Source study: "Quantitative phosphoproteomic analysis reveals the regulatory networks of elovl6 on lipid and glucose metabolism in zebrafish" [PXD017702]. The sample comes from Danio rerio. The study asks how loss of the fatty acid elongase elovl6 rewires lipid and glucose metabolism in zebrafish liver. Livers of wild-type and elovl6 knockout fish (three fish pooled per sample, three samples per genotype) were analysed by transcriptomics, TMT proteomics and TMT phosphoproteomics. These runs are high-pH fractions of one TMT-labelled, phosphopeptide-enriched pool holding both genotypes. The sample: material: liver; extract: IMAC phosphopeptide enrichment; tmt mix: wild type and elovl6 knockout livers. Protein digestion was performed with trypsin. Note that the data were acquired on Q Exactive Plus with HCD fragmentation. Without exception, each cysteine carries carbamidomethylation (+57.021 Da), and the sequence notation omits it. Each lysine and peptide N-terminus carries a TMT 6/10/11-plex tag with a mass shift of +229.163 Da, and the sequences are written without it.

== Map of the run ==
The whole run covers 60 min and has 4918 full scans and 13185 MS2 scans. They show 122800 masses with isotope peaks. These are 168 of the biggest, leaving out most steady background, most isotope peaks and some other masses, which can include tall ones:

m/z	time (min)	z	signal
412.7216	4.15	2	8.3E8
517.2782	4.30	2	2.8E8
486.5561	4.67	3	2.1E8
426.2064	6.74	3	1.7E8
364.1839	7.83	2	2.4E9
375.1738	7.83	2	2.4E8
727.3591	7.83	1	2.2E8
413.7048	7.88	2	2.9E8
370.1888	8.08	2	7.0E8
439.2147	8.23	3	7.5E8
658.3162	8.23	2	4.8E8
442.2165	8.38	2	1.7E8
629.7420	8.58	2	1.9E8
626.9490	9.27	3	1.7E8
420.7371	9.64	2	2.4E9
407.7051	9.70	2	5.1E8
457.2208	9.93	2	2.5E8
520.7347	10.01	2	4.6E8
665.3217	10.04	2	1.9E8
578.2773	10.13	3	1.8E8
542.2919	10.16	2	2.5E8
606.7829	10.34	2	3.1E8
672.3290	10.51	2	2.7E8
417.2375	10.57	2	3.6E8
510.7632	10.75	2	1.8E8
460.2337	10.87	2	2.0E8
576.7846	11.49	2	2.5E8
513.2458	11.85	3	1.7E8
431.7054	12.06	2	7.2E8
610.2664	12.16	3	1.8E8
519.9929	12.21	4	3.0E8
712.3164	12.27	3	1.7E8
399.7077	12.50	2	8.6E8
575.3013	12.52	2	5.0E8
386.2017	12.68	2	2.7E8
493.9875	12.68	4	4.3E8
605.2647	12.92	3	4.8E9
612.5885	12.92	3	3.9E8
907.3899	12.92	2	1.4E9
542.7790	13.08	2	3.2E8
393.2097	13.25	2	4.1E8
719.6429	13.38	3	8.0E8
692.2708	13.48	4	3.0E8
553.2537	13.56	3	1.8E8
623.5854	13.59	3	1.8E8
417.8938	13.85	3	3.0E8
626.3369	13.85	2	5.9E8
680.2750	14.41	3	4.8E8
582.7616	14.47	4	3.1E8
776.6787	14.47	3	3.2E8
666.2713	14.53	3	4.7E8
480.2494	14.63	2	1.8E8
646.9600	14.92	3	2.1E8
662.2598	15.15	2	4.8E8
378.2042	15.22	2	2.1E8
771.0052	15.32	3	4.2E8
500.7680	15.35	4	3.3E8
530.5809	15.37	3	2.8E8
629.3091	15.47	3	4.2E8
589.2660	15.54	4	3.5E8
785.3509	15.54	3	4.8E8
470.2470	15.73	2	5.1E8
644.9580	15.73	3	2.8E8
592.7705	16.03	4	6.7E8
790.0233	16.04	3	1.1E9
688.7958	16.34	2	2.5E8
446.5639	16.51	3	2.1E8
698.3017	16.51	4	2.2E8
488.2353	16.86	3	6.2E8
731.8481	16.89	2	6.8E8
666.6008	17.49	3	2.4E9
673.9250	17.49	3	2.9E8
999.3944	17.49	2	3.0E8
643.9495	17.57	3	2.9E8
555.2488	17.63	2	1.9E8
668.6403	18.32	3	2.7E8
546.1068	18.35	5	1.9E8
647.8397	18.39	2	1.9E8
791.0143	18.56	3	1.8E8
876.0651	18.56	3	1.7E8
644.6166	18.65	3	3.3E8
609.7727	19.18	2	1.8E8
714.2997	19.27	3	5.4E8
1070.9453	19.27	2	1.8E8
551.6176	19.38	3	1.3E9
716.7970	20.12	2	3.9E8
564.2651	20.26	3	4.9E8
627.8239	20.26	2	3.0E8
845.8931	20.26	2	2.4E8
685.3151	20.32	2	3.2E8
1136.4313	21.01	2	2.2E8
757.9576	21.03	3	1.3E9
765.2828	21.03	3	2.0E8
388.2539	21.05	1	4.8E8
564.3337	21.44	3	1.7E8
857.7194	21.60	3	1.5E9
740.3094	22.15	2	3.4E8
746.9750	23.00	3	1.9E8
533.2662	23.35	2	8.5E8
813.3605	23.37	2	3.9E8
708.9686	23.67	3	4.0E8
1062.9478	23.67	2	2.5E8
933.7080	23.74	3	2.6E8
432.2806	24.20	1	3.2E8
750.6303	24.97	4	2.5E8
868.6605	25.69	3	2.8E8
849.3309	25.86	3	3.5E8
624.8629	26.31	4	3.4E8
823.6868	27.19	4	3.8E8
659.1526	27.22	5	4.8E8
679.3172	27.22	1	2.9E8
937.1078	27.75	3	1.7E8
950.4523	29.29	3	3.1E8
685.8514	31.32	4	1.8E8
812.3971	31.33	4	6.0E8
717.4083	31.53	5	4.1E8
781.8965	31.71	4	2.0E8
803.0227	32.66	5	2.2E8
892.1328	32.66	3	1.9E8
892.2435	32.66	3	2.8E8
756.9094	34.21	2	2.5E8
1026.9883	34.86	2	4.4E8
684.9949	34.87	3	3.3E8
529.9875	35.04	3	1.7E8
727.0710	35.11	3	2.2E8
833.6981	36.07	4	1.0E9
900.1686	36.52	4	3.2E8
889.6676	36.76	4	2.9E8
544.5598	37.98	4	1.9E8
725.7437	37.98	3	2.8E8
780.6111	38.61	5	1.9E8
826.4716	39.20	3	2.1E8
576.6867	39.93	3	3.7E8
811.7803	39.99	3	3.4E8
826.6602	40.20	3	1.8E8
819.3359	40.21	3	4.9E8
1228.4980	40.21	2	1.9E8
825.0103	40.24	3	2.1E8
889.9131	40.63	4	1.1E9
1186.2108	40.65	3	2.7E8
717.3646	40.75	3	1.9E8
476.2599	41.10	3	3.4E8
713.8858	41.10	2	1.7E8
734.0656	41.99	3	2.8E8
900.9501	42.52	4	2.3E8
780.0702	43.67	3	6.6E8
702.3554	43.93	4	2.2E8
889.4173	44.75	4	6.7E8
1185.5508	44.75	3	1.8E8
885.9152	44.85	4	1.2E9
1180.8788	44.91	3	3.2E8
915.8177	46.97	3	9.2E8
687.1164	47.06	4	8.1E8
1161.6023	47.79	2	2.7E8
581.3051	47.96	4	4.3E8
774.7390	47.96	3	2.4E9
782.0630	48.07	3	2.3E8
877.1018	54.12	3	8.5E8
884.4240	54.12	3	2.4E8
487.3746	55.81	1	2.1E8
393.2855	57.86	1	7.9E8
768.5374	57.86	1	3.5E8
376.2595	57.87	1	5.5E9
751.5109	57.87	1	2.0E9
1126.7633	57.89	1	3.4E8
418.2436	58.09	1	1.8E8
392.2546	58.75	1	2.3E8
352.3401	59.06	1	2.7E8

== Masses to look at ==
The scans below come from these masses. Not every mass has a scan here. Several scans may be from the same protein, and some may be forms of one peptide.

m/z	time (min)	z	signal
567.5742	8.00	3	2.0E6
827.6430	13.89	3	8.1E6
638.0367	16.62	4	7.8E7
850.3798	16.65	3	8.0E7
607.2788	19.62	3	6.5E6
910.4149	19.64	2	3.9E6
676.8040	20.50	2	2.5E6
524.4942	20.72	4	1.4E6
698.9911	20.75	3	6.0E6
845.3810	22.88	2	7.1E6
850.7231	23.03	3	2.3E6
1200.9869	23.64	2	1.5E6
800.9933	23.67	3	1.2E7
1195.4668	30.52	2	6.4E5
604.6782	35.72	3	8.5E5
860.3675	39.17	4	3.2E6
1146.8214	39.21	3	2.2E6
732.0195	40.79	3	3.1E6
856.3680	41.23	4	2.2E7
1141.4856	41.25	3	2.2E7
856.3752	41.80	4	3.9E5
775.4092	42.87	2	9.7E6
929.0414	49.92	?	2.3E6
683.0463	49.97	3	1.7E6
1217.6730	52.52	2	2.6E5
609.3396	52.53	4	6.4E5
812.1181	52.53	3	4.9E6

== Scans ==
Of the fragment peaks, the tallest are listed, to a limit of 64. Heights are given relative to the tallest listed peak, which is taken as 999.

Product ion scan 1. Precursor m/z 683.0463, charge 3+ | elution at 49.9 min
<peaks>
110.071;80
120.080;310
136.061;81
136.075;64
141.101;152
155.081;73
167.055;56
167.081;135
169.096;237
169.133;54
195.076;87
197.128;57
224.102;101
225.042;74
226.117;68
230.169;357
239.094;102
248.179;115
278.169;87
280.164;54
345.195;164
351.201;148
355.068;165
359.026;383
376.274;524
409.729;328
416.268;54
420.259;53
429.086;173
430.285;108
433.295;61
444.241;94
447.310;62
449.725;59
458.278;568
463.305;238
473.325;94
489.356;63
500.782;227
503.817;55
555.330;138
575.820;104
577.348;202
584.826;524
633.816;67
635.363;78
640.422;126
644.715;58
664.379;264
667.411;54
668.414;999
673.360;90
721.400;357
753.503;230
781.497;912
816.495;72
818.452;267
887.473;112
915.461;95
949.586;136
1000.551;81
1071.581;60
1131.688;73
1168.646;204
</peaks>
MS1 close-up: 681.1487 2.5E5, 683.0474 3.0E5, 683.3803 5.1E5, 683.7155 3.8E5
What each peak is:
m/z 141.101: int(PA-28)
m/z 155.081: int(PG)
m/z 169.096: int(PA)
m/z 230.169: cleaved tag
m/z 345.195: b1
m/z 376.274: y1
m/z 409.729: y6^2+
m/z 430.285: a2
m/z 444.241: y7-98^2+
m/z 458.278: b2
m/z 463.305: y2
m/z 500.782: y8-98^2+
m/z 555.330: b3
m/z 577.348: y3
m/z 584.826: y10-98^2+
m/z 633.816: y10^2+
m/z 640.422: a4
m/z 664.379: y4
m/z 668.414: b4
m/z 721.400: y5
m/z 753.503: a5
m/z 781.497: b5
m/z 818.452: y6
m/z 887.473: y7-98
m/z 949.586: b7
m/z 1000.551: y8-98
m/z 1131.688: b9-98
m/z 1168.646: y10-98
Peptide call: DIPLIPALS[+79.9663]PGSNSK, 99%

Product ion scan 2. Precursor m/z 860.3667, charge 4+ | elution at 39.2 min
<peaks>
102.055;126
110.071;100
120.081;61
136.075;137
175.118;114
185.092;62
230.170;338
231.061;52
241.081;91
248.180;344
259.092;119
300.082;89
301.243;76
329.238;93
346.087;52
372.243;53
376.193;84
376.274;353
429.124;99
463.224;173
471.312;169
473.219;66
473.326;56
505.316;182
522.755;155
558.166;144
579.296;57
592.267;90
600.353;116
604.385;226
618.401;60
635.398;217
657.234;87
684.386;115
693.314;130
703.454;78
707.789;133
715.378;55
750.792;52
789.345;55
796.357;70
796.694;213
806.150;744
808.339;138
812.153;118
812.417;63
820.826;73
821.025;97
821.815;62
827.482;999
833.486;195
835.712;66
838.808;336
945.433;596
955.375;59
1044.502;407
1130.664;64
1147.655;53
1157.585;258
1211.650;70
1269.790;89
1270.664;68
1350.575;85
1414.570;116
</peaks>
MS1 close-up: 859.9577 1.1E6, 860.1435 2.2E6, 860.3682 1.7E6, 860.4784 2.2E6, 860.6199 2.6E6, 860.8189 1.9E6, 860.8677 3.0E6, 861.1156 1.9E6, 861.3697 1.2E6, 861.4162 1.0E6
What each peak is:
m/z 102.055: imm(E)
m/z 175.118: y1
m/z 230.170: cleaved tag
m/z 346.087: int(DDD)
m/z 372.243: b2
m/z 376.193: y3
m/z 463.224: y4
m/z 471.312: b3
m/z 592.267: y5
m/z 600.353: b4
m/z 693.314: y6
m/z 707.789: y13^2+
m/z 715.378: b5
m/z 808.339: y7
m/z 945.433: b7
m/z 955.375: y8
m/z 1044.502: b8
m/z 1157.585: b9
m/z 1270.664: b10
m/z 1350.575: y13-64
m/z 1414.570: y13
Peptide call: AAVEDDDVLLVDS[+79.9663]DEEPSSSTM[+15.9949]DTESSNR, 98%

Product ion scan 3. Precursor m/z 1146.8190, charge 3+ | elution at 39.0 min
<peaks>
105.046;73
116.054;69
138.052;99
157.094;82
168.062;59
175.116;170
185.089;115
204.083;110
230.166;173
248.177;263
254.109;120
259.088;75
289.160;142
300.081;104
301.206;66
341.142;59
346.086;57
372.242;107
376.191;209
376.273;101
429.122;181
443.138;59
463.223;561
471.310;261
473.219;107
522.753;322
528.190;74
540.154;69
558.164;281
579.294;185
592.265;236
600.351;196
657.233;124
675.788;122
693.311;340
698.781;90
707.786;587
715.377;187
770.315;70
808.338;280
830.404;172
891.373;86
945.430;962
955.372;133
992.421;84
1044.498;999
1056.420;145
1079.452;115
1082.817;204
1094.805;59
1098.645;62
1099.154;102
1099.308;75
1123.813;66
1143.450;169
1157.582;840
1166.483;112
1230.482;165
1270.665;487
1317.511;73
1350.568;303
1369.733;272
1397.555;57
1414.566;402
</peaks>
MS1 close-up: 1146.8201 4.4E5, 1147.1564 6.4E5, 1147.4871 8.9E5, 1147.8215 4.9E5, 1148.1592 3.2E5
Same neutral mass as scan 2, in a different charge state and at about the same time. Shared peaks include that scan's y3, y4, y5, y6, y7, y8, y13 and y13^2+.
What each peak is:
m/z 157.094: int(PS-28)
m/z 175.116: y1
m/z 185.089: int(PS)
m/z 230.166: cleaved tag
m/z 259.088: int(EE)
m/z 289.160: y2
m/z 301.206: b1
m/z 346.086: int(DDD)
m/z 372.242: b2
m/z 376.191: y3
m/z 463.223: y4
m/z 471.310: b3
m/z 592.265: y5
m/z 600.351: b4
m/z 675.788: y13-64^2+
m/z 693.311: y6
m/z 698.781: y13-18^2+
m/z 707.786: y13^2+
m/z 715.377: b5
m/z 808.338: y7
m/z 830.404: b6
m/z 891.373: y8-64
m/z 945.430: b7
m/z 955.372: y8
m/z 992.421: y9-64
m/z 1044.498: b8
m/z 1056.420: y9
m/z 1079.452: y10-64
m/z 1143.450: y10
m/z 1157.582: b9
m/z 1166.483: y11-64
m/z 1230.482: y11
m/z 1270.665: b10
m/z 1317.511: y12
m/z 1350.568: y13-64
m/z 1369.733: b11
m/z 1414.566: y13
Peptide call: AAVEDDDVLLVDS[+79.9663]DEEPSSSTM[+15.9949]DTESSNR, 99%

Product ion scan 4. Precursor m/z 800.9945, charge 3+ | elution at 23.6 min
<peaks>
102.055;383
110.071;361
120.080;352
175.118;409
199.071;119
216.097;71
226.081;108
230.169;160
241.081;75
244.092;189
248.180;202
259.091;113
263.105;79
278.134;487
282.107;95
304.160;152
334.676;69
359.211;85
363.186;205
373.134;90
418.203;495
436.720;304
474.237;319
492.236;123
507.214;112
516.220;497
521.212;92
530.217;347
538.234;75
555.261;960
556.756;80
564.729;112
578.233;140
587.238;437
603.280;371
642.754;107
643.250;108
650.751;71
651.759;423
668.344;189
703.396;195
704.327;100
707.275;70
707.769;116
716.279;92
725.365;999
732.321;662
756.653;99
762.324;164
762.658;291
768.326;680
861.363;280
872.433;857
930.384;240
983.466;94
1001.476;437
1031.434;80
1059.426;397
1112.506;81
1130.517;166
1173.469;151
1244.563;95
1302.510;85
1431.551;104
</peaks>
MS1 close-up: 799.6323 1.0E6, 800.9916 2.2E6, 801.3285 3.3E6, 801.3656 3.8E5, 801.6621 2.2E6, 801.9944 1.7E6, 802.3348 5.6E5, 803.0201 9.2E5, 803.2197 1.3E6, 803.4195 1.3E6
What each peak is:
m/z 102.055: imm(E)
m/z 110.071: imm(H)
m/z 120.080: imm(F)
m/z 175.118: y1
m/z 216.097: int(EN-28)
m/z 226.081: int(EN-18)
m/z 230.169: cleaved tag
m/z 241.081: int(EE-18)
m/z 244.092: int(EN)
m/z 259.091: int(EE)
m/z 278.134: y4^2+
m/z 304.160: y2
m/z 334.676: y5^2+
m/z 359.211: b1
m/z 363.186: y6^2+
m/z 373.134: int(ENE)
m/z 418.203: y3
m/z 436.720: y7^2+
m/z 474.237: b2
m/z 492.236: y8-18^2+
m/z 538.234: y4-17
m/z 555.261: y4
m/z 556.756: y9-18^2+
m/z 603.280: b3
m/z 643.250: y15^3+
m/z 668.344: y5
m/z 704.327: a4
m/z 725.365: y6
m/z 732.321: b4
m/z 768.326: p-98^3+
m/z 861.363: b5
m/z 872.433: y7
m/z 930.384: b6-98
m/z 983.466: y8-18
m/z 1001.476: y8
m/z 1059.426: b7-98
m/z 1112.506: y9-18
m/z 1130.517: y9
m/z 1173.469: b8-98
m/z 1244.563: y10
m/z 1302.510: b9-98
m/z 1431.551: b10-98
Peptide call: EDEEES[+79.9663]ENEEFGIHNER, 99%

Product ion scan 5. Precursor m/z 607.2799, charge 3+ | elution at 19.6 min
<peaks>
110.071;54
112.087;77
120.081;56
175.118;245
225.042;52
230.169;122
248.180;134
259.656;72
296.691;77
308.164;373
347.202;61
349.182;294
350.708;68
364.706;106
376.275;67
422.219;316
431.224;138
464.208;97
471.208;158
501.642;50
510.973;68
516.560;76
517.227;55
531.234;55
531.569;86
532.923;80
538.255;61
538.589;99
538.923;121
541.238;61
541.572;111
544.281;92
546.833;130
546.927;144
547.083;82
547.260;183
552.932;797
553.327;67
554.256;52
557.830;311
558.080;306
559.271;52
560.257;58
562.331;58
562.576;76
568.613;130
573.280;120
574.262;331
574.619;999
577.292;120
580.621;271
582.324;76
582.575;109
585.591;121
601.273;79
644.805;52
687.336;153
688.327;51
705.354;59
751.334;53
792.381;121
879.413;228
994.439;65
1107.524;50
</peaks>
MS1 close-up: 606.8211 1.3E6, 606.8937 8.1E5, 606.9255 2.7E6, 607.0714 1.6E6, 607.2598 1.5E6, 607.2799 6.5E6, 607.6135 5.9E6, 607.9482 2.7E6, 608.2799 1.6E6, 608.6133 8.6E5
What each peak is:
m/z 112.087: imm(R-17)
m/z 175.118: y1
m/z 230.169: cleaved tag
m/z 308.164: b3-98^2+
m/z 349.182: y3
m/z 364.706: b4-98^2+
m/z 422.219: b5-98^2+
m/z 464.208: y4
m/z 471.208: b5^2+
m/z 573.280: b8-98^2+
m/z 574.619: p-98^3+
m/z 577.292: y5
m/z 601.273: p-18^3+
m/z 687.336: y6-18
m/z 688.327: y6-17
m/z 705.354: y6
m/z 792.381: y7
m/z 879.413: y8
m/z 994.439: y9
m/z 1107.524: y10
Peptide call: RCS[+79.9663]LDSSQLDSSR, 99%

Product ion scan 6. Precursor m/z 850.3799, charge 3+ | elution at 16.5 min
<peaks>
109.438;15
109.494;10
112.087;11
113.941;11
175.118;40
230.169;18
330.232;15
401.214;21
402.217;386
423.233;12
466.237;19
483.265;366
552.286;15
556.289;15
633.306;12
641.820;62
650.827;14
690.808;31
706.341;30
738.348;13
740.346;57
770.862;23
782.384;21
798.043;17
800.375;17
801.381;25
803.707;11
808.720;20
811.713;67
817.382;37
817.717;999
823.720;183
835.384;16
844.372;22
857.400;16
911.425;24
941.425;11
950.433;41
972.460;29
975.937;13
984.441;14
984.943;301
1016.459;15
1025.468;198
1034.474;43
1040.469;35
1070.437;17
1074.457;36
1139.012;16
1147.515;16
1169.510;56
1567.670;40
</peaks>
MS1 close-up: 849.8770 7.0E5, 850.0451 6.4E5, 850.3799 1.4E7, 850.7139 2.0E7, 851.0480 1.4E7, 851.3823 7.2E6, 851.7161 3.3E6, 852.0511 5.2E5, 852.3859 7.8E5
What each peak is:
m/z 112.087: imm(R-17)
m/z 175.118: y1
m/z 230.169: cleaved tag
m/z 402.217: b2
m/z 466.237: y4-17
m/z 483.265: y4
m/z 552.286: y5-98
m/z 556.289: b4
m/z 641.820: y12-98^2+
m/z 690.808: y12^2+
m/z 706.341: y13-98^2+
m/z 738.348: y7-98
m/z 740.346: b12^2+
m/z 770.862: y14-98^2+
m/z 782.384: b6
m/z 817.717: p-98^3+
m/z 835.384: y15-98^2+
m/z 844.372: p-18^3+
m/z 857.400: b14^2+
m/z 911.425: b7
m/z 941.425: b16-18^2+
m/z 950.433: b16^2+
m/z 972.460: y9-98
m/z 984.943: b17-98^2+
m/z 1025.468: y19-98^2+
m/z 1040.469: b8
m/z 1070.437: y9
m/z 1074.457: y19^2+
m/z 1139.012: b20-98^2+
m/z 1169.510: b9
Peptide call: GDPGPEEEEPGRPHGES[+79.9663]PPNR, 99%

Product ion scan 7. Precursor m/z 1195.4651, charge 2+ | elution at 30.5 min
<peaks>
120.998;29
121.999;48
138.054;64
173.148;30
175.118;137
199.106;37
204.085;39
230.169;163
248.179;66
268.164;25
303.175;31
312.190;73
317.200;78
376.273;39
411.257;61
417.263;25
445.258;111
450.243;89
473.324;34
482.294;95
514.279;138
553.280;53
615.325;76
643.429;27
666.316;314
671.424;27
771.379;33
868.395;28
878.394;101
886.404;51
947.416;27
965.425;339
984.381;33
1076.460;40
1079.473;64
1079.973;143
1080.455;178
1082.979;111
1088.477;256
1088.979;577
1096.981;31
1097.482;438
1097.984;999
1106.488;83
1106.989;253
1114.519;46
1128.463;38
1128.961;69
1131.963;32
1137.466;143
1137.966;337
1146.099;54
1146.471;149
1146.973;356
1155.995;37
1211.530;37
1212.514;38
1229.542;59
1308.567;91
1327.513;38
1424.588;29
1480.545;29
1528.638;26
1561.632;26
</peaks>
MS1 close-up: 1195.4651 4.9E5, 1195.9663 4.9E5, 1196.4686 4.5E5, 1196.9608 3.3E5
What each peak is:
m/z 175.118: y1
m/z 230.169: cleaved tag
m/z 303.175: y2
m/z 317.200: b1
m/z 417.263: a2
m/z 445.258: b2
m/z 450.243: y3
m/z 514.279: b3-98
m/z 615.325: b4-98
m/z 666.316: y5
m/z 878.394: y7
m/z 947.416: y8-18
m/z 965.425: y8
m/z 984.381: b7-98
m/z 1080.455: y9
m/z 1146.471: p-98^2+
m/z 1146.973: p-98^2+ M+1
m/z 1308.567: y11
m/z 1327.513: b10-98
Peptide call: SQS[+79.9663]TSS[+79.9663]DLDDSPDSEFQR, 55%; or SQS[+79.9663]TS[+79.9663]SDLDDSPDSEFQR, 30%
Localization is not certain.

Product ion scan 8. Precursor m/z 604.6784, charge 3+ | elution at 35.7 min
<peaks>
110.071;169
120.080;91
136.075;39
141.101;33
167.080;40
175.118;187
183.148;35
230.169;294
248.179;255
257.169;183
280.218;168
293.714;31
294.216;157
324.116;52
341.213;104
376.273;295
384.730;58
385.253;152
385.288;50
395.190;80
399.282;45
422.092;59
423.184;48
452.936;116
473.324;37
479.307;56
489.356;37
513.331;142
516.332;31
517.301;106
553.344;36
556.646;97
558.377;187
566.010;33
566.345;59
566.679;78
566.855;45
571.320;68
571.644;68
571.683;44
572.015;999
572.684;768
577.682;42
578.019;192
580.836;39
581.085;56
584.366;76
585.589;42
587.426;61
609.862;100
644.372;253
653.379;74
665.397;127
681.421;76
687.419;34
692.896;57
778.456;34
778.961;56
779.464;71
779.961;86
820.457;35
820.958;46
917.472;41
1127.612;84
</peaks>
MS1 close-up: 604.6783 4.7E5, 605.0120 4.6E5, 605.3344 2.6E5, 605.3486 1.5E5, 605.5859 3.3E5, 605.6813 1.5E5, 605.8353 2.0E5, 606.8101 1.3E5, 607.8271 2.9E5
What each peak is:
m/z 120.080: imm(F)
m/z 175.118: y1
m/z 230.169: cleaved tag
m/z 294.216: b1^2+
m/z 385.253: y3
m/z 399.282: b3^2+
m/z 516.332: b5^2+
m/z 566.855: b6^2+
m/z 572.015: p-98^3+
m/z 587.426: b1
m/z 665.397: b8-98^2+
m/z 917.472: y8-98
m/z 1127.612: y10-98
Peptide call: KPLSFTQS[+79.9663]PLR, 99%

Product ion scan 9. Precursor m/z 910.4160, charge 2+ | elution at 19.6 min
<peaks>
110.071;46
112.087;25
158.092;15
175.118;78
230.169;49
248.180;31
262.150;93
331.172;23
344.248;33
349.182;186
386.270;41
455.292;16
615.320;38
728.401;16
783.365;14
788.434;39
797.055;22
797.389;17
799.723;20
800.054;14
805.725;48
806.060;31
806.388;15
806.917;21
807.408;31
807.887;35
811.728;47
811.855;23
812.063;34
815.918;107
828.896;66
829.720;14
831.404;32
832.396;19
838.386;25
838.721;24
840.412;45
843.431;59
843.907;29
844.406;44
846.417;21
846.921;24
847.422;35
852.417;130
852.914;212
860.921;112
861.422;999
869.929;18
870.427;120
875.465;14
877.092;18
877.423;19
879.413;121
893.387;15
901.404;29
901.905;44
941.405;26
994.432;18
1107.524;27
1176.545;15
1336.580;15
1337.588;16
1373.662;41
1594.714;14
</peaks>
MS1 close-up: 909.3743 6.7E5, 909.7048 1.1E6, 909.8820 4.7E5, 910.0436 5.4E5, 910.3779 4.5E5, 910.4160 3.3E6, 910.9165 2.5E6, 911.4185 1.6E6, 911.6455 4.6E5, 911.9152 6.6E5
The same neutral mass as scan 5, at another charge and at about the same time. Shared peaks include that scan's y1, y3, y8, y9 and y10.
What each peak is:
m/z 112.087: imm(R-17)
m/z 158.092: y1-17
m/z 175.118: y1
m/z 230.169: cleaved tag
m/z 262.150: y2
m/z 331.172: y3-18
m/z 349.182: y3
m/z 386.270: b1
m/z 615.320: b3-98
m/z 728.401: b4-98
m/z 843.431: b5-98
m/z 861.422: p-98^2+
m/z 879.413: y8
m/z 901.404: p-18^2+
m/z 901.905: p-17^2+
m/z 941.405: b5
m/z 994.432: y9
m/z 1107.524: y10
m/z 1176.545: y11-98
m/z 1336.580: y12-98
m/z 1337.588: y12-98 M+1
m/z 1373.662: b10-98
Peptide call: RCS[+79.9663]LDSSQLDSSR, 99%

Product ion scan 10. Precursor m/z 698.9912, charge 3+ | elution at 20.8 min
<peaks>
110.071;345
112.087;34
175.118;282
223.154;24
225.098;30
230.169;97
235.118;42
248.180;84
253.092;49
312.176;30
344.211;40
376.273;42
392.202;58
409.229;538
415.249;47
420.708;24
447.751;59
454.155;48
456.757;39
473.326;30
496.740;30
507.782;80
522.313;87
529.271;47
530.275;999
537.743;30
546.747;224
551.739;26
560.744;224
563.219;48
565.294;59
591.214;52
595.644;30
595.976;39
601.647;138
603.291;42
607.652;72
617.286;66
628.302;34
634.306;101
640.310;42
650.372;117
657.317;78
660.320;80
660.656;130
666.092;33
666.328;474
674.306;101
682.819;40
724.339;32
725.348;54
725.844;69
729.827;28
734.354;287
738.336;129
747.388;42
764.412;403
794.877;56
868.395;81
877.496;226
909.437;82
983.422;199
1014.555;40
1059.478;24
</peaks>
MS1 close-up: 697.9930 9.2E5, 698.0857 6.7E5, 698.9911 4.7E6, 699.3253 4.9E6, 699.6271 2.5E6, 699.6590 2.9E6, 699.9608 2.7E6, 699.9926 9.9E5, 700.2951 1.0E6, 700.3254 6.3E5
What each peak is:
m/z 110.071: imm(H)
m/z 112.087: imm(R-17)
m/z 175.118: y1
m/z 225.098: int(DH-28)
m/z 230.169: cleaved tag
m/z 235.118: int(PH)
m/z 253.092: int(DH)
m/z 312.176: y2
m/z 344.211: b1
m/z 392.202: y3-17
m/z 409.229: y3
m/z 415.249: b2
m/z 507.782: y8^2+
m/z 522.313: y4
m/z 530.275: b3
m/z 560.744: b9-98^2+
m/z 565.294: y9^2+
m/z 617.286: b10-98^2+
m/z 650.372: y5
m/z 657.317: y11-98^2+
m/z 666.328: p-98^3+
m/z 674.306: b11-98^2+
m/z 734.354: y13-98^2+
m/z 738.336: b12-98^2+
m/z 747.388: y6-17
m/z 764.412: y6
m/z 794.877: b13-98^2+
m/z 868.395: b7-98
m/z 877.496: y7
m/z 983.422: b8-98
m/z 1014.555: y8
Peptide call: NADPGS[+79.9663]DDHLNQIPHR, 99%

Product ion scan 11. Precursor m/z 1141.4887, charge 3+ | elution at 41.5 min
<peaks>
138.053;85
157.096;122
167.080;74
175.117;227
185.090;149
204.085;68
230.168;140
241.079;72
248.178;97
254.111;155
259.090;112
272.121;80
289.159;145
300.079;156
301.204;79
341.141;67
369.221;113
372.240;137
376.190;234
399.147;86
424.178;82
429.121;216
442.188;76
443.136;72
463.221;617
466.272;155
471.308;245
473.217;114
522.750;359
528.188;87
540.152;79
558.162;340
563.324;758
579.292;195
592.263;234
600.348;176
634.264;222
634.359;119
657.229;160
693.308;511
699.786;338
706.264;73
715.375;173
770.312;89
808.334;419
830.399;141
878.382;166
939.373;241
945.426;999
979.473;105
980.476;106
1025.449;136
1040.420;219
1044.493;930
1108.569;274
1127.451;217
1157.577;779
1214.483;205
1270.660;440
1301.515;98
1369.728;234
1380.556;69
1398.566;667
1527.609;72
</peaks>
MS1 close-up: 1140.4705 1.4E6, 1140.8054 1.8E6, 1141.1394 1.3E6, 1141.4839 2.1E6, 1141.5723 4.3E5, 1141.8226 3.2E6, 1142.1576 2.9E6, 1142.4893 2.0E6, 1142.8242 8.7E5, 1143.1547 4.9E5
Relative to scan 3, the neutral mass is about 15.99 Da lighter. The peaks in common include that scan's b11, y1, y2, y3, y4, y5, y6 and y7. Shifted by that mass: scan 3's y8 to 939.373, y9 to 1040.420, y10 to 1127.451, y11 to 1214.483, y12 to 1301.515.
What each peak is:
m/z 157.096: int(PS-28)
m/z 167.080: int(PS-18)
m/z 175.117: y1
m/z 185.090: int(PS)
m/z 230.168: cleaved tag
m/z 241.079: int(EE-18)
m/z 254.111: int(PSS-18)
m/z 259.090: int(EE)
m/z 272.121: int(PSS)
m/z 289.159: y2
m/z 301.204: b1
m/z 372.240: b2
m/z 376.190: y3
m/z 463.221: y4
m/z 471.308: b3
m/z 592.263: y5
m/z 600.348: b4
m/z 693.308: y6
m/z 699.786: y13^2+
m/z 715.375: b5
m/z 808.334: y7
m/z 830.399: b6
m/z 939.373: y8
m/z 945.426: b7
m/z 1040.420: y9
m/z 1044.493: b8
m/z 1127.451: y10
m/z 1157.577: b9
m/z 1214.483: y11
m/z 1270.660: b10
m/z 1301.515: y12
m/z 1369.728: b11
m/z 1380.556: y13-18
m/z 1398.566: y13
m/z 1527.609: y14
Peptide call: AAVEDDDVLLVDS[+79.9663]DEEPSSSTMDTESSNR, 99%

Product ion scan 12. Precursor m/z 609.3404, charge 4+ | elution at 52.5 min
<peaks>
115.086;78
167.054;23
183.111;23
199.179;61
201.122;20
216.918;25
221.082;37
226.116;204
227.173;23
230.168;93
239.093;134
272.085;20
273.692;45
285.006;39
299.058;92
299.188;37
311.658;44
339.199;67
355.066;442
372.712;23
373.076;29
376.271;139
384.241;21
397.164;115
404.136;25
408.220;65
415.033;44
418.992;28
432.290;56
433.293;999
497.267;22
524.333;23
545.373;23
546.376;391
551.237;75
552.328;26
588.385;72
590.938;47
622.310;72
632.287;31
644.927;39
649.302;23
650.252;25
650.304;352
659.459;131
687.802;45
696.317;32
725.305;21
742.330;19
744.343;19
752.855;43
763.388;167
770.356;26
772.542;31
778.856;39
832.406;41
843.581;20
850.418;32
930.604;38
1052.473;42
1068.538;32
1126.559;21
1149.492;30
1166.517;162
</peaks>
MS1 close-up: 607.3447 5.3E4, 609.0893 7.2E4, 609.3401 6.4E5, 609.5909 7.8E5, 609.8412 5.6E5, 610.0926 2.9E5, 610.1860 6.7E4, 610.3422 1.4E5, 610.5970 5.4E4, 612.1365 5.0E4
What each peak is:
m/z 183.111: int(LS-18)
m/z 199.179: int(LL-28)
m/z 201.122: int(LS)
m/z 226.116: int(PQ)
m/z 227.173: int(LL)
m/z 230.168: cleaved tag
m/z 273.692: y3^2+
m/z 339.199: int(PQL)
m/z 376.271: y1
m/z 397.164: b1
m/z 404.136: int(SSDN)
m/z 433.293: y2
m/z 497.267: int(PQLSA)
m/z 546.376: y3
m/z 551.237: b3
m/z 552.328: b4-98
m/z 622.310: a4
m/z 650.304: b4
m/z 659.459: y4
m/z 763.388: b5
m/z 772.542: y5
m/z 832.406: b6-18
m/z 843.581: y6
m/z 850.418: b6
m/z 930.604: y7
m/z 1052.473: b8
m/z 1068.538: b9-98
m/z 1149.492: b9-17
m/z 1166.517: b9
Peptide call: S[+79.9663]PGVLSSDNPQLSALLIGK, 99%

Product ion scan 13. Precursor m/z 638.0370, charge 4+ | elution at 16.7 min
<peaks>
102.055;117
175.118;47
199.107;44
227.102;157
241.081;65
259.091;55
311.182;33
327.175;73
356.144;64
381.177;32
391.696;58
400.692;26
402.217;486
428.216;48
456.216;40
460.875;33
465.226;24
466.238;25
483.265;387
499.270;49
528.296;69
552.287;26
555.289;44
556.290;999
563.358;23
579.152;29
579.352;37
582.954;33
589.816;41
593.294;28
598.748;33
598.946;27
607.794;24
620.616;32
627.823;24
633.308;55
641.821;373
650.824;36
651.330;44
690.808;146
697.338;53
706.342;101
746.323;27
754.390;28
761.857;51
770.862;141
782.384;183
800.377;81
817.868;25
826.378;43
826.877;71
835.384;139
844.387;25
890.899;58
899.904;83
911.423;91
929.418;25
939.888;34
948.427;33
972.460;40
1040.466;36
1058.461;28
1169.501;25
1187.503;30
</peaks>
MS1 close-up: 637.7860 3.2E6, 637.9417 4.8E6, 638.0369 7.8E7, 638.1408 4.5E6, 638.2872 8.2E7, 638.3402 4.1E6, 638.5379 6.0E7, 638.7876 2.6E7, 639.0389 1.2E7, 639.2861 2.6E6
The same neutral mass as scan 6, at another charge and at about the same time. The peaks in common include that scan's b4, b6, b7, b8, b9, y1, y4 and y12^2+.
What each peak is:
m/z 102.055: imm(E)
m/z 175.118: y1
m/z 199.107: int(PE-28)
m/z 227.102: int(PE)
m/z 241.081: int(EE-18)
m/z 259.091: int(EE)
m/z 311.182: int(PGR)
m/z 356.144: int(PEE)
m/z 381.177: int(PGPE)
m/z 402.217: b2
m/z 460.875: y12^3+
m/z 466.238: y4-17
m/z 483.265: y4
m/z 499.270: b3
m/z 528.296: a4
m/z 552.287: y5-98
m/z 556.290: b4
m/z 593.294: y11-98^2+
m/z 641.821: y12-98^2+
m/z 690.808: y12^2+
m/z 706.342: y13-98^2+
m/z 746.323: y13-18^2+
m/z 754.390: a6
m/z 770.862: y14-98^2+
m/z 782.384: b6
m/z 835.384: y15-98^2+
m/z 899.904: y16-98^2+
m/z 911.423: b7
m/z 939.888: y16-18^2+
m/z 948.427: y17-98^2+
m/z 972.460: y9-98
m/z 1040.466: b8
m/z 1169.501: b9
Peptide call: GDPGPEEEEPGRPHGES[+79.9663]PPNR, 99%

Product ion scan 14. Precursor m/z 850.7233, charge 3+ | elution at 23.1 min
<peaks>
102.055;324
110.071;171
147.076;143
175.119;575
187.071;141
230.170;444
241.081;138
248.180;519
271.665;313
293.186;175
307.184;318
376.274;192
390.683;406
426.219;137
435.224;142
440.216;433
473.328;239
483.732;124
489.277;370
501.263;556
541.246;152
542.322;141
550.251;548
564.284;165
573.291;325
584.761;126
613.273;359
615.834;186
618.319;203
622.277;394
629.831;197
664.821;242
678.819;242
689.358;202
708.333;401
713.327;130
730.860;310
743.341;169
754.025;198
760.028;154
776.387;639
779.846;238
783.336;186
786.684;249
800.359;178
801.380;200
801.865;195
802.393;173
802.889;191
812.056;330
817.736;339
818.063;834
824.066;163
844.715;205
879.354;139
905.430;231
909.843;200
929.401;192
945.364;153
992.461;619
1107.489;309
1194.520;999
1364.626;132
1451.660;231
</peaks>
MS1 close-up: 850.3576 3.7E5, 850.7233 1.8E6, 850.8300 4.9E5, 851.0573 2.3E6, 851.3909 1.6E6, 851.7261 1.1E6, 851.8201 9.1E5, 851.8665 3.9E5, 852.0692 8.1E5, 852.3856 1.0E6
What each peak is:
m/z 102.055: imm(E)
m/z 175.119: y1
m/z 230.170: cleaved tag
m/z 271.665: b3-98^2+
m/z 307.184: b4-98^2+
m/z 390.683: b5-18^2+
m/z 440.216: b6-18^2+
m/z 483.732: b7-18^2+
m/z 489.277: y4
m/z 501.263: b8-98^2+
m/z 541.246: b8-18^2+
m/z 542.322: b3-98
m/z 550.251: b8^2+
m/z 573.291: b10-98^2+
m/z 584.761: b9-18^2+
m/z 613.273: b10-18^2+
m/z 618.319: y5
m/z 622.277: b10^2+
m/z 629.831: b11-98^2+
m/z 678.819: b11^2+
m/z 689.358: y6
m/z 713.327: b12-18^2+
m/z 730.860: b13-98^2+
m/z 776.387: y7
m/z 779.846: b13^2+
m/z 818.063: p-98^3+
m/z 844.715: p-18^3+
m/z 905.430: y8
m/z 992.461: y9
m/z 1107.489: y10
m/z 1194.520: y11
m/z 1364.626: y13
m/z 1451.660: y14
Peptide call: RSS[+79.9663]ASVSDSGISDSESAESLNR, 60%; or RS[+79.9663]SASVSDSGISDSESAESLNR, 35%
Localization is not certain.

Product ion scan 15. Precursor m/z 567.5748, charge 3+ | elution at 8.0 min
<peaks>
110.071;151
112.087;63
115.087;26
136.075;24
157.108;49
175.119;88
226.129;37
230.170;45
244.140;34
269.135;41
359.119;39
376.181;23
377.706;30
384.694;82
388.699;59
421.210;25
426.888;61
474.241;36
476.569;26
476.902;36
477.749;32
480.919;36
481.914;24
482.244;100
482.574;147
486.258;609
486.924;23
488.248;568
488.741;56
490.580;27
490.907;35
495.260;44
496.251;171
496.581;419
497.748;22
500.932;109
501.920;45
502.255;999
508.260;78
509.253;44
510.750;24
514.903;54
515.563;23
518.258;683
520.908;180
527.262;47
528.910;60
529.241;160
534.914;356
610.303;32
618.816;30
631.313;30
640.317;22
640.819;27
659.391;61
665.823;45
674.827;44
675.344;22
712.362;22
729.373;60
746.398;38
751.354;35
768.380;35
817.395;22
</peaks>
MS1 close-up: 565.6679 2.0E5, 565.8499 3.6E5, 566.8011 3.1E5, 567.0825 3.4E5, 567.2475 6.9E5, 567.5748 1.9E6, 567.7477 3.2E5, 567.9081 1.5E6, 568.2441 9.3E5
What each peak is: no assignments
Peptide call: unassigned

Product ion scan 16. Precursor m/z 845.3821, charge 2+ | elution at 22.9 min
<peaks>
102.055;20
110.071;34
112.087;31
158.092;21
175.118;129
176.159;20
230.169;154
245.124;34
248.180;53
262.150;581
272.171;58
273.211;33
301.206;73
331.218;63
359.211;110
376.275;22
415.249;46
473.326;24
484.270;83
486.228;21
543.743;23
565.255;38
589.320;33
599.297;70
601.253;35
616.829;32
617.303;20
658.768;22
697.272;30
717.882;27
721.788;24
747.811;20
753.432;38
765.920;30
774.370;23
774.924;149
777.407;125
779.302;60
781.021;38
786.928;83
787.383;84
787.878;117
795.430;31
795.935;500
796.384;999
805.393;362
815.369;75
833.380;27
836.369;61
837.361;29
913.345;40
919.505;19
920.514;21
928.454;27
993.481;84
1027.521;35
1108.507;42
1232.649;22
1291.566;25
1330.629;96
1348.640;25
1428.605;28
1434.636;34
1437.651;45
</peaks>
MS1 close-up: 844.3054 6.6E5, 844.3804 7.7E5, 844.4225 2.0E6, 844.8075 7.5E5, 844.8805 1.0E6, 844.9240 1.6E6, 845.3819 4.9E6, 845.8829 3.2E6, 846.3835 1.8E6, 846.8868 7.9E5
What each peak is:
m/z 112.087: imm(R-17)
m/z 158.092: y1-17
m/z 175.118: y1
m/z 230.169: cleaved tag
m/z 245.124: y2-17
m/z 262.150: y2
m/z 273.211: a1
m/z 301.206: b1
m/z 415.249: b2
m/z 484.270: b3-98
m/z 565.255: y5
m/z 599.297: b4-98
m/z 697.272: b4
m/z 777.407: y7
m/z 796.384: p-98^2+
m/z 815.369: b6-98
m/z 836.369: p-18^2+
m/z 913.345: b6
m/z 928.454: b7-98
m/z 993.481: y9
m/z 1027.521: b8-98
m/z 1108.507: y10
m/z 1291.566: y12-98
m/z 1330.629: b11-98
m/z 1428.605: b11
Peptide call: ANS[+79.9663]DTDLVTSDSR, 99%

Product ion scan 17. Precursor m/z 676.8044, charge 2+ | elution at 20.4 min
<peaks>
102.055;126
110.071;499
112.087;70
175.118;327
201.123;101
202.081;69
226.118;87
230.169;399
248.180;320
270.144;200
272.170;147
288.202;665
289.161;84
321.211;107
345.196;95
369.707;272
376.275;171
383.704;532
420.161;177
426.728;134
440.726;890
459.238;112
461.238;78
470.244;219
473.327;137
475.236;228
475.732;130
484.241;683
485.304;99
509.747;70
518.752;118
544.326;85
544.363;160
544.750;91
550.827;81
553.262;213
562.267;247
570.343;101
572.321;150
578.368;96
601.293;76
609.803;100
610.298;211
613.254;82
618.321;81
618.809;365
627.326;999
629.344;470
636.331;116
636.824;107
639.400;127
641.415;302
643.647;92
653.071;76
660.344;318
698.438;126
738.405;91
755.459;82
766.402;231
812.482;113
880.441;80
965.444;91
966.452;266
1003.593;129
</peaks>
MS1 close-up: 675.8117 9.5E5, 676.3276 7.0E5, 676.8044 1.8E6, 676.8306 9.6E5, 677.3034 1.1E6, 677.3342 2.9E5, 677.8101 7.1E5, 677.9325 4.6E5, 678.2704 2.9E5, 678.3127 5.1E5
What each peak is:
m/z 110.071: imm(H)
m/z 201.123: y2-18
m/z 230.169: cleaved tag
m/z 345.196: b1
m/z 383.704: b5^2+
m/z 440.726: b6^2+
m/z 459.238: b2
m/z 475.236: b7-18^2+
m/z 475.732: b7-17^2+
m/z 484.241: b7^2+
m/z 518.752: b8-98^2+
m/z 544.326: a3
m/z 562.267: b9-98^2+
m/z 572.321: b3
m/z 629.344: b4
m/z 738.405: a5
m/z 766.402: b5
m/z 880.441: b6
Peptide call: DNIGHNSS[+79.9663]SL, 55%; or DNIGHNS[+79.9663]SSL, 30%; or DNIGHNSSS[+79.9663]L, 10%
Localization is not certain.

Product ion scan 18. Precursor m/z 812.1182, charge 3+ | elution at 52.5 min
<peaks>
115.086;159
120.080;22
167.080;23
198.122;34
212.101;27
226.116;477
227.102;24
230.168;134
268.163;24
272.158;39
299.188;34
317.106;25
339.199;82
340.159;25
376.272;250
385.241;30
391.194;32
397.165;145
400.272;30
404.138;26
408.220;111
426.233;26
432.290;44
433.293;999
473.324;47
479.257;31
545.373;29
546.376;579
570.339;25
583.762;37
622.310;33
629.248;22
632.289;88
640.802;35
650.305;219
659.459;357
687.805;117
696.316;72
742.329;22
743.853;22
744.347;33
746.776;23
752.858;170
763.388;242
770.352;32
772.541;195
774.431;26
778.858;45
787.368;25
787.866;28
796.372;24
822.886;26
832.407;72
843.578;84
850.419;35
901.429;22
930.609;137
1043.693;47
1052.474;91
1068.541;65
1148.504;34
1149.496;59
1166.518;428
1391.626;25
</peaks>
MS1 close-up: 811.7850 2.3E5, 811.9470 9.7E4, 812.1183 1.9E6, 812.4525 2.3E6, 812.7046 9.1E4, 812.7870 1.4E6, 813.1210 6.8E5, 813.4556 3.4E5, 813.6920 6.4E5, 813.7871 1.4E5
Same neutral mass as scan 12, at another charge and at about the same time. Recurring here: that scan's b9, y1, y2, y3, y4, y5, y6 and y7.
What each peak is:
m/z 198.122: int(PQ-28)
m/z 212.101: int(NP)
m/z 226.116: int(PQ)
m/z 230.168: cleaved tag
m/z 272.158: int(LSA)
m/z 317.106: int(SDN)
m/z 339.199: int(PQL)
m/z 340.159: int(NPQ)
m/z 376.272: y1
m/z 385.241: int(LSAL)
m/z 397.165: b1
m/z 404.138: int(SSDN)
m/z 426.233: int(PQLS)
m/z 433.293: y2
m/z 546.376: y3
m/z 622.310: a4
m/z 632.289: b4-18
m/z 650.305: b4
m/z 659.459: y4
m/z 763.388: b5
m/z 772.541: y5
m/z 832.407: b6-18
m/z 843.578: y6
m/z 850.419: b6
m/z 930.609: y7
m/z 1043.693: y8
m/z 1052.474: b8
m/z 1068.541: b9-98
m/z 1148.504: b9-18
m/z 1149.496: b9-17
m/z 1166.518: b9
m/z 1391.626: b11
Peptide call: S[+79.9663]PGVLSSDNPQLSALLIGK, 99%

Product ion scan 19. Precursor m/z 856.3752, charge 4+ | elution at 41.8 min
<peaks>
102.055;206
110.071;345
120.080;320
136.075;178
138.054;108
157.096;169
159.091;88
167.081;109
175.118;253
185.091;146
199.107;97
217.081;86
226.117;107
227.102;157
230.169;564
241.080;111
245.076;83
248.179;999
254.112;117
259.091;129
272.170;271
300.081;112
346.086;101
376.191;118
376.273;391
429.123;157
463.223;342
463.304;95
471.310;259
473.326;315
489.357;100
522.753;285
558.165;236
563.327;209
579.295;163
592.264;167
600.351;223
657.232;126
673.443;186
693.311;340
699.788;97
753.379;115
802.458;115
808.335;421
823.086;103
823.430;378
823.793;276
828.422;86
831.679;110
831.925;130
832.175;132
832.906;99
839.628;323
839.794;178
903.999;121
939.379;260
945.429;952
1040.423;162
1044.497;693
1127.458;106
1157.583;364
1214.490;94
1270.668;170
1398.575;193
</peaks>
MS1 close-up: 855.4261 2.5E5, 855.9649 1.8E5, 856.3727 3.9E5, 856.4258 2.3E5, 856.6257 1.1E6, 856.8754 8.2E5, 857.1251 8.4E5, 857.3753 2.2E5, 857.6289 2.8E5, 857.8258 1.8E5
Same neutral mass as scan 11, at another charge and at about the same time. Shared peaks include that scan's y6, y7, y8, y9, y10, y11, y13 and y13^2+.
What each peak is:
m/z 102.055: imm(E)
m/z 175.118: y1
m/z 230.169: cleaved tag
m/z 346.086: int(DDD)
m/z 376.191: y3
m/z 463.223: y4
m/z 471.310: b3
m/z 592.264: y5
m/z 600.351: b4
m/z 693.311: y6
m/z 699.788: y13^2+
m/z 808.335: y7
m/z 939.379: y8
m/z 945.429: b7
m/z 1040.423: y9
m/z 1044.497: b8
m/z 1127.458: y10
m/z 1157.583: b9
m/z 1214.490: y11
m/z 1270.668: b10
m/z 1398.575: y13
Peptide call: AAVEDDDVLLVDS[+79.9663]DEEPSSSTMDTESSNR, 90%

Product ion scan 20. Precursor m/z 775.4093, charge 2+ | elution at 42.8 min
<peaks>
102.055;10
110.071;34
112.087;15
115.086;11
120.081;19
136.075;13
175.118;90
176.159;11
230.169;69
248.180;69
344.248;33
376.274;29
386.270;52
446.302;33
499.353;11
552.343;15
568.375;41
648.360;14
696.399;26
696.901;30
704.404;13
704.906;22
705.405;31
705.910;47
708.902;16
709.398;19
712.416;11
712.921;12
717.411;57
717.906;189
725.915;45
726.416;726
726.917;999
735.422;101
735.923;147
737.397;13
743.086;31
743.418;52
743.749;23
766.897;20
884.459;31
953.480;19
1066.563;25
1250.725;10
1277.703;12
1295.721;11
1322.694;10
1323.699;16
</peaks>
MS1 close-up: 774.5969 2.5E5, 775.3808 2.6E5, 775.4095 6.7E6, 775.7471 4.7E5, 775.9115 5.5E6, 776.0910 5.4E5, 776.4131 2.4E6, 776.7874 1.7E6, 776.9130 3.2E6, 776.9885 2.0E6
What each peak is:
m/z 112.087: imm(R-17)
m/z 120.081: imm(F)
m/z 175.118: y1
m/z 230.169: cleaved tag
m/z 386.270: b1
m/z 499.353: b2
m/z 568.375: b3-98
m/z 726.416: p-98^2+
m/z 726.917: p-98^2+ M+1
m/z 737.397: y7
m/z 766.897: p-17^2+
m/z 884.459: y8
m/z 953.480: y9-98
m/z 1066.563: y10-98
Peptide call: RLS[+79.9663]FGSFGTLR, 80%

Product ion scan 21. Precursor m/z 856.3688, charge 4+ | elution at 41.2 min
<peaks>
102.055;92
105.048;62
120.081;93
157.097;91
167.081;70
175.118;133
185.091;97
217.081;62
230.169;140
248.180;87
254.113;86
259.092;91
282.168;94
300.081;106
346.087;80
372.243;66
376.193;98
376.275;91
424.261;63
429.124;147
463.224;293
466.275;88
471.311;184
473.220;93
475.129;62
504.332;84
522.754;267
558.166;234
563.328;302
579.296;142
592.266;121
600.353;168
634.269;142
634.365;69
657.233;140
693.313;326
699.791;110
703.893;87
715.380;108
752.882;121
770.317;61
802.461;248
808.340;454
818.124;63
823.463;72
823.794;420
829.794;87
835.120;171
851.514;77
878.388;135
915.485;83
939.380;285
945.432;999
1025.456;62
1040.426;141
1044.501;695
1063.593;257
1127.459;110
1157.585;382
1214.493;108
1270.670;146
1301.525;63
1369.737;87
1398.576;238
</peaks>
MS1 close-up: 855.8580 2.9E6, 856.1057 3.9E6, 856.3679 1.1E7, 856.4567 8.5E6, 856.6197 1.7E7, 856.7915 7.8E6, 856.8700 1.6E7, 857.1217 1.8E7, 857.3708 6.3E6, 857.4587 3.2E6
The same neutral mass as scan 11, at another charge and at about the same time. The peaks in common include that scan's y7, y8, y9, y10, y11, y12, y13 and y13^2+.
What each peak is:
m/z 102.055: imm(E)
m/z 157.097: int(PS-28)
m/z 167.081: int(PS-18)
m/z 175.118: y1
m/z 185.091: int(PS)
m/z 217.081: int(DT)
m/z 230.169: cleaved tag
m/z 259.092: int(EE)
m/z 346.087: int(DDD)
m/z 372.243: b2
m/z 376.193: y3
m/z 463.224: y4
m/z 471.311: b3
m/z 475.129: int(EDDD)
m/z 592.266: y5
m/z 600.353: b4
m/z 693.313: y6
m/z 699.791: y13^2+
m/z 715.380: b5
m/z 808.340: y7
m/z 939.380: y8
m/z 945.432: b7
m/z 1040.426: y9
m/z 1044.501: b8
m/z 1127.459: y10
m/z 1157.585: b9
m/z 1214.493: y11
m/z 1270.670: b10
m/z 1301.525: y12
m/z 1369.737: b11
m/z 1398.576: y13
Peptide call: AAVEDDDVLLVDS[+79.9663]DEEPSSSTMDTESSNR, 99%

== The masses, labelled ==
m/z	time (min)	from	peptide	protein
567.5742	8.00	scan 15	not assigned	-
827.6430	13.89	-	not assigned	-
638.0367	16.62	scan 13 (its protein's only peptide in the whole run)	GDPGPEEEEPGRPHGES[+79.9663]PPNR	ccdc9 (rests on one peptide)
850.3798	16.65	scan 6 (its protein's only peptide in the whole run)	GDPGPEEEEPGRPHGES[+79.9663]PPNR	ccdc9 (rests on one peptide)
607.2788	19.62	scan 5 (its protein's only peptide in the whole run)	RCS[+79.9663]LDSSQLDSSR	papolg (rests on one peptide)
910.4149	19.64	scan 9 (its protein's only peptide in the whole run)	RCS[+79.9663]LDSSQLDSSR	papolg (rests on one peptide)
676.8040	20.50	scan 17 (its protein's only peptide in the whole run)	DNIGHNSS[+79.9663]SL (site uncertain)	pargl (rests on one peptide)
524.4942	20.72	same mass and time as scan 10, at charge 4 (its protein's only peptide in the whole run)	NADPGS[+79.9663]DDHLNQIPHR	ccdc137 (rests on one peptide)
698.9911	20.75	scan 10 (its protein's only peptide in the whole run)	NADPGS[+79.9663]DDHLNQIPHR	ccdc137 (rests on one peptide)
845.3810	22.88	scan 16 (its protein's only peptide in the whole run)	ANS[+79.9663]DTDLVTSDSR	hecw2b (rests on one peptide)
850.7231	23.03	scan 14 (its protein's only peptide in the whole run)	RSS[+79.9663]ASVSDSGISDSESAESLNR (site uncertain)	rgcc (rests on one peptide)
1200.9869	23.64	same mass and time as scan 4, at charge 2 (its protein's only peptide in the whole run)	EDEEES[+79.9663]ENEEFGIHNER	furina (rests on one peptide)
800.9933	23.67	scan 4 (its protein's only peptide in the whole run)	EDEEES[+79.9663]ENEEFGIHNER	furina (rests on one peptide)
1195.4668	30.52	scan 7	SQS[+79.9663]TSS[+79.9663]DLDDSPDSEFQR (site uncertain)	ppfibp1a
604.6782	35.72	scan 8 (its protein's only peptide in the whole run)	KPLSFTQS[+79.9663]PLR	terf2ip (rests on one peptide)
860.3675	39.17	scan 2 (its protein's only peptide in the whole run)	AAVEDDDVLLVDS[+79.9663]DEEPSSSTM[+15.9949]DTESSNR	uba2 (rests on one peptide)
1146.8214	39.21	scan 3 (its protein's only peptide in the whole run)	AAVEDDDVLLVDS[+79.9663]DEEPSSSTM[+15.9949]DTESSNR	uba2 (rests on one peptide)
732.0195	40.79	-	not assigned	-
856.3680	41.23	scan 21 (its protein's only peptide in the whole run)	AAVEDDDVLLVDS[+79.9663]DEEPSSSTMDTESSNR	uba2 (rests on one peptide)
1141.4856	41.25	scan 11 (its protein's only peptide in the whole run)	AAVEDDDVLLVDS[+79.9663]DEEPSSSTMDTESSNR	uba2 (rests on one peptide)
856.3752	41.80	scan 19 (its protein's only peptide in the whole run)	AAVEDDDVLLVDS[+79.9663]DEEPSSSTMDTESSNR	uba2 (rests on one peptide)
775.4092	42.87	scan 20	RLS[+79.9663]FGSFGTLR (uncertain)	ppfibp1a, if the peptide is right
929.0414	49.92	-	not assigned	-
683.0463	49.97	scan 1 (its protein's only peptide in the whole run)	DIPLIPALS[+79.9663]PGSNSK	foxj2 (rests on one peptide)
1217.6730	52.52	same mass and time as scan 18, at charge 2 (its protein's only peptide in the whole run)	S[+79.9663]PGVLSSDNPQLSALLIGK	kdm6a (rests on one peptide)
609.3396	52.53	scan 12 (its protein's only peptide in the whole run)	S[+79.9663]PGVLSSDNPQLSALLIGK	kdm6a (rests on one peptide)
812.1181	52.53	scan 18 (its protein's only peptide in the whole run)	S[+79.9663]PGVLSSDNPQLSALLIGK	kdm6a (rests on one peptide)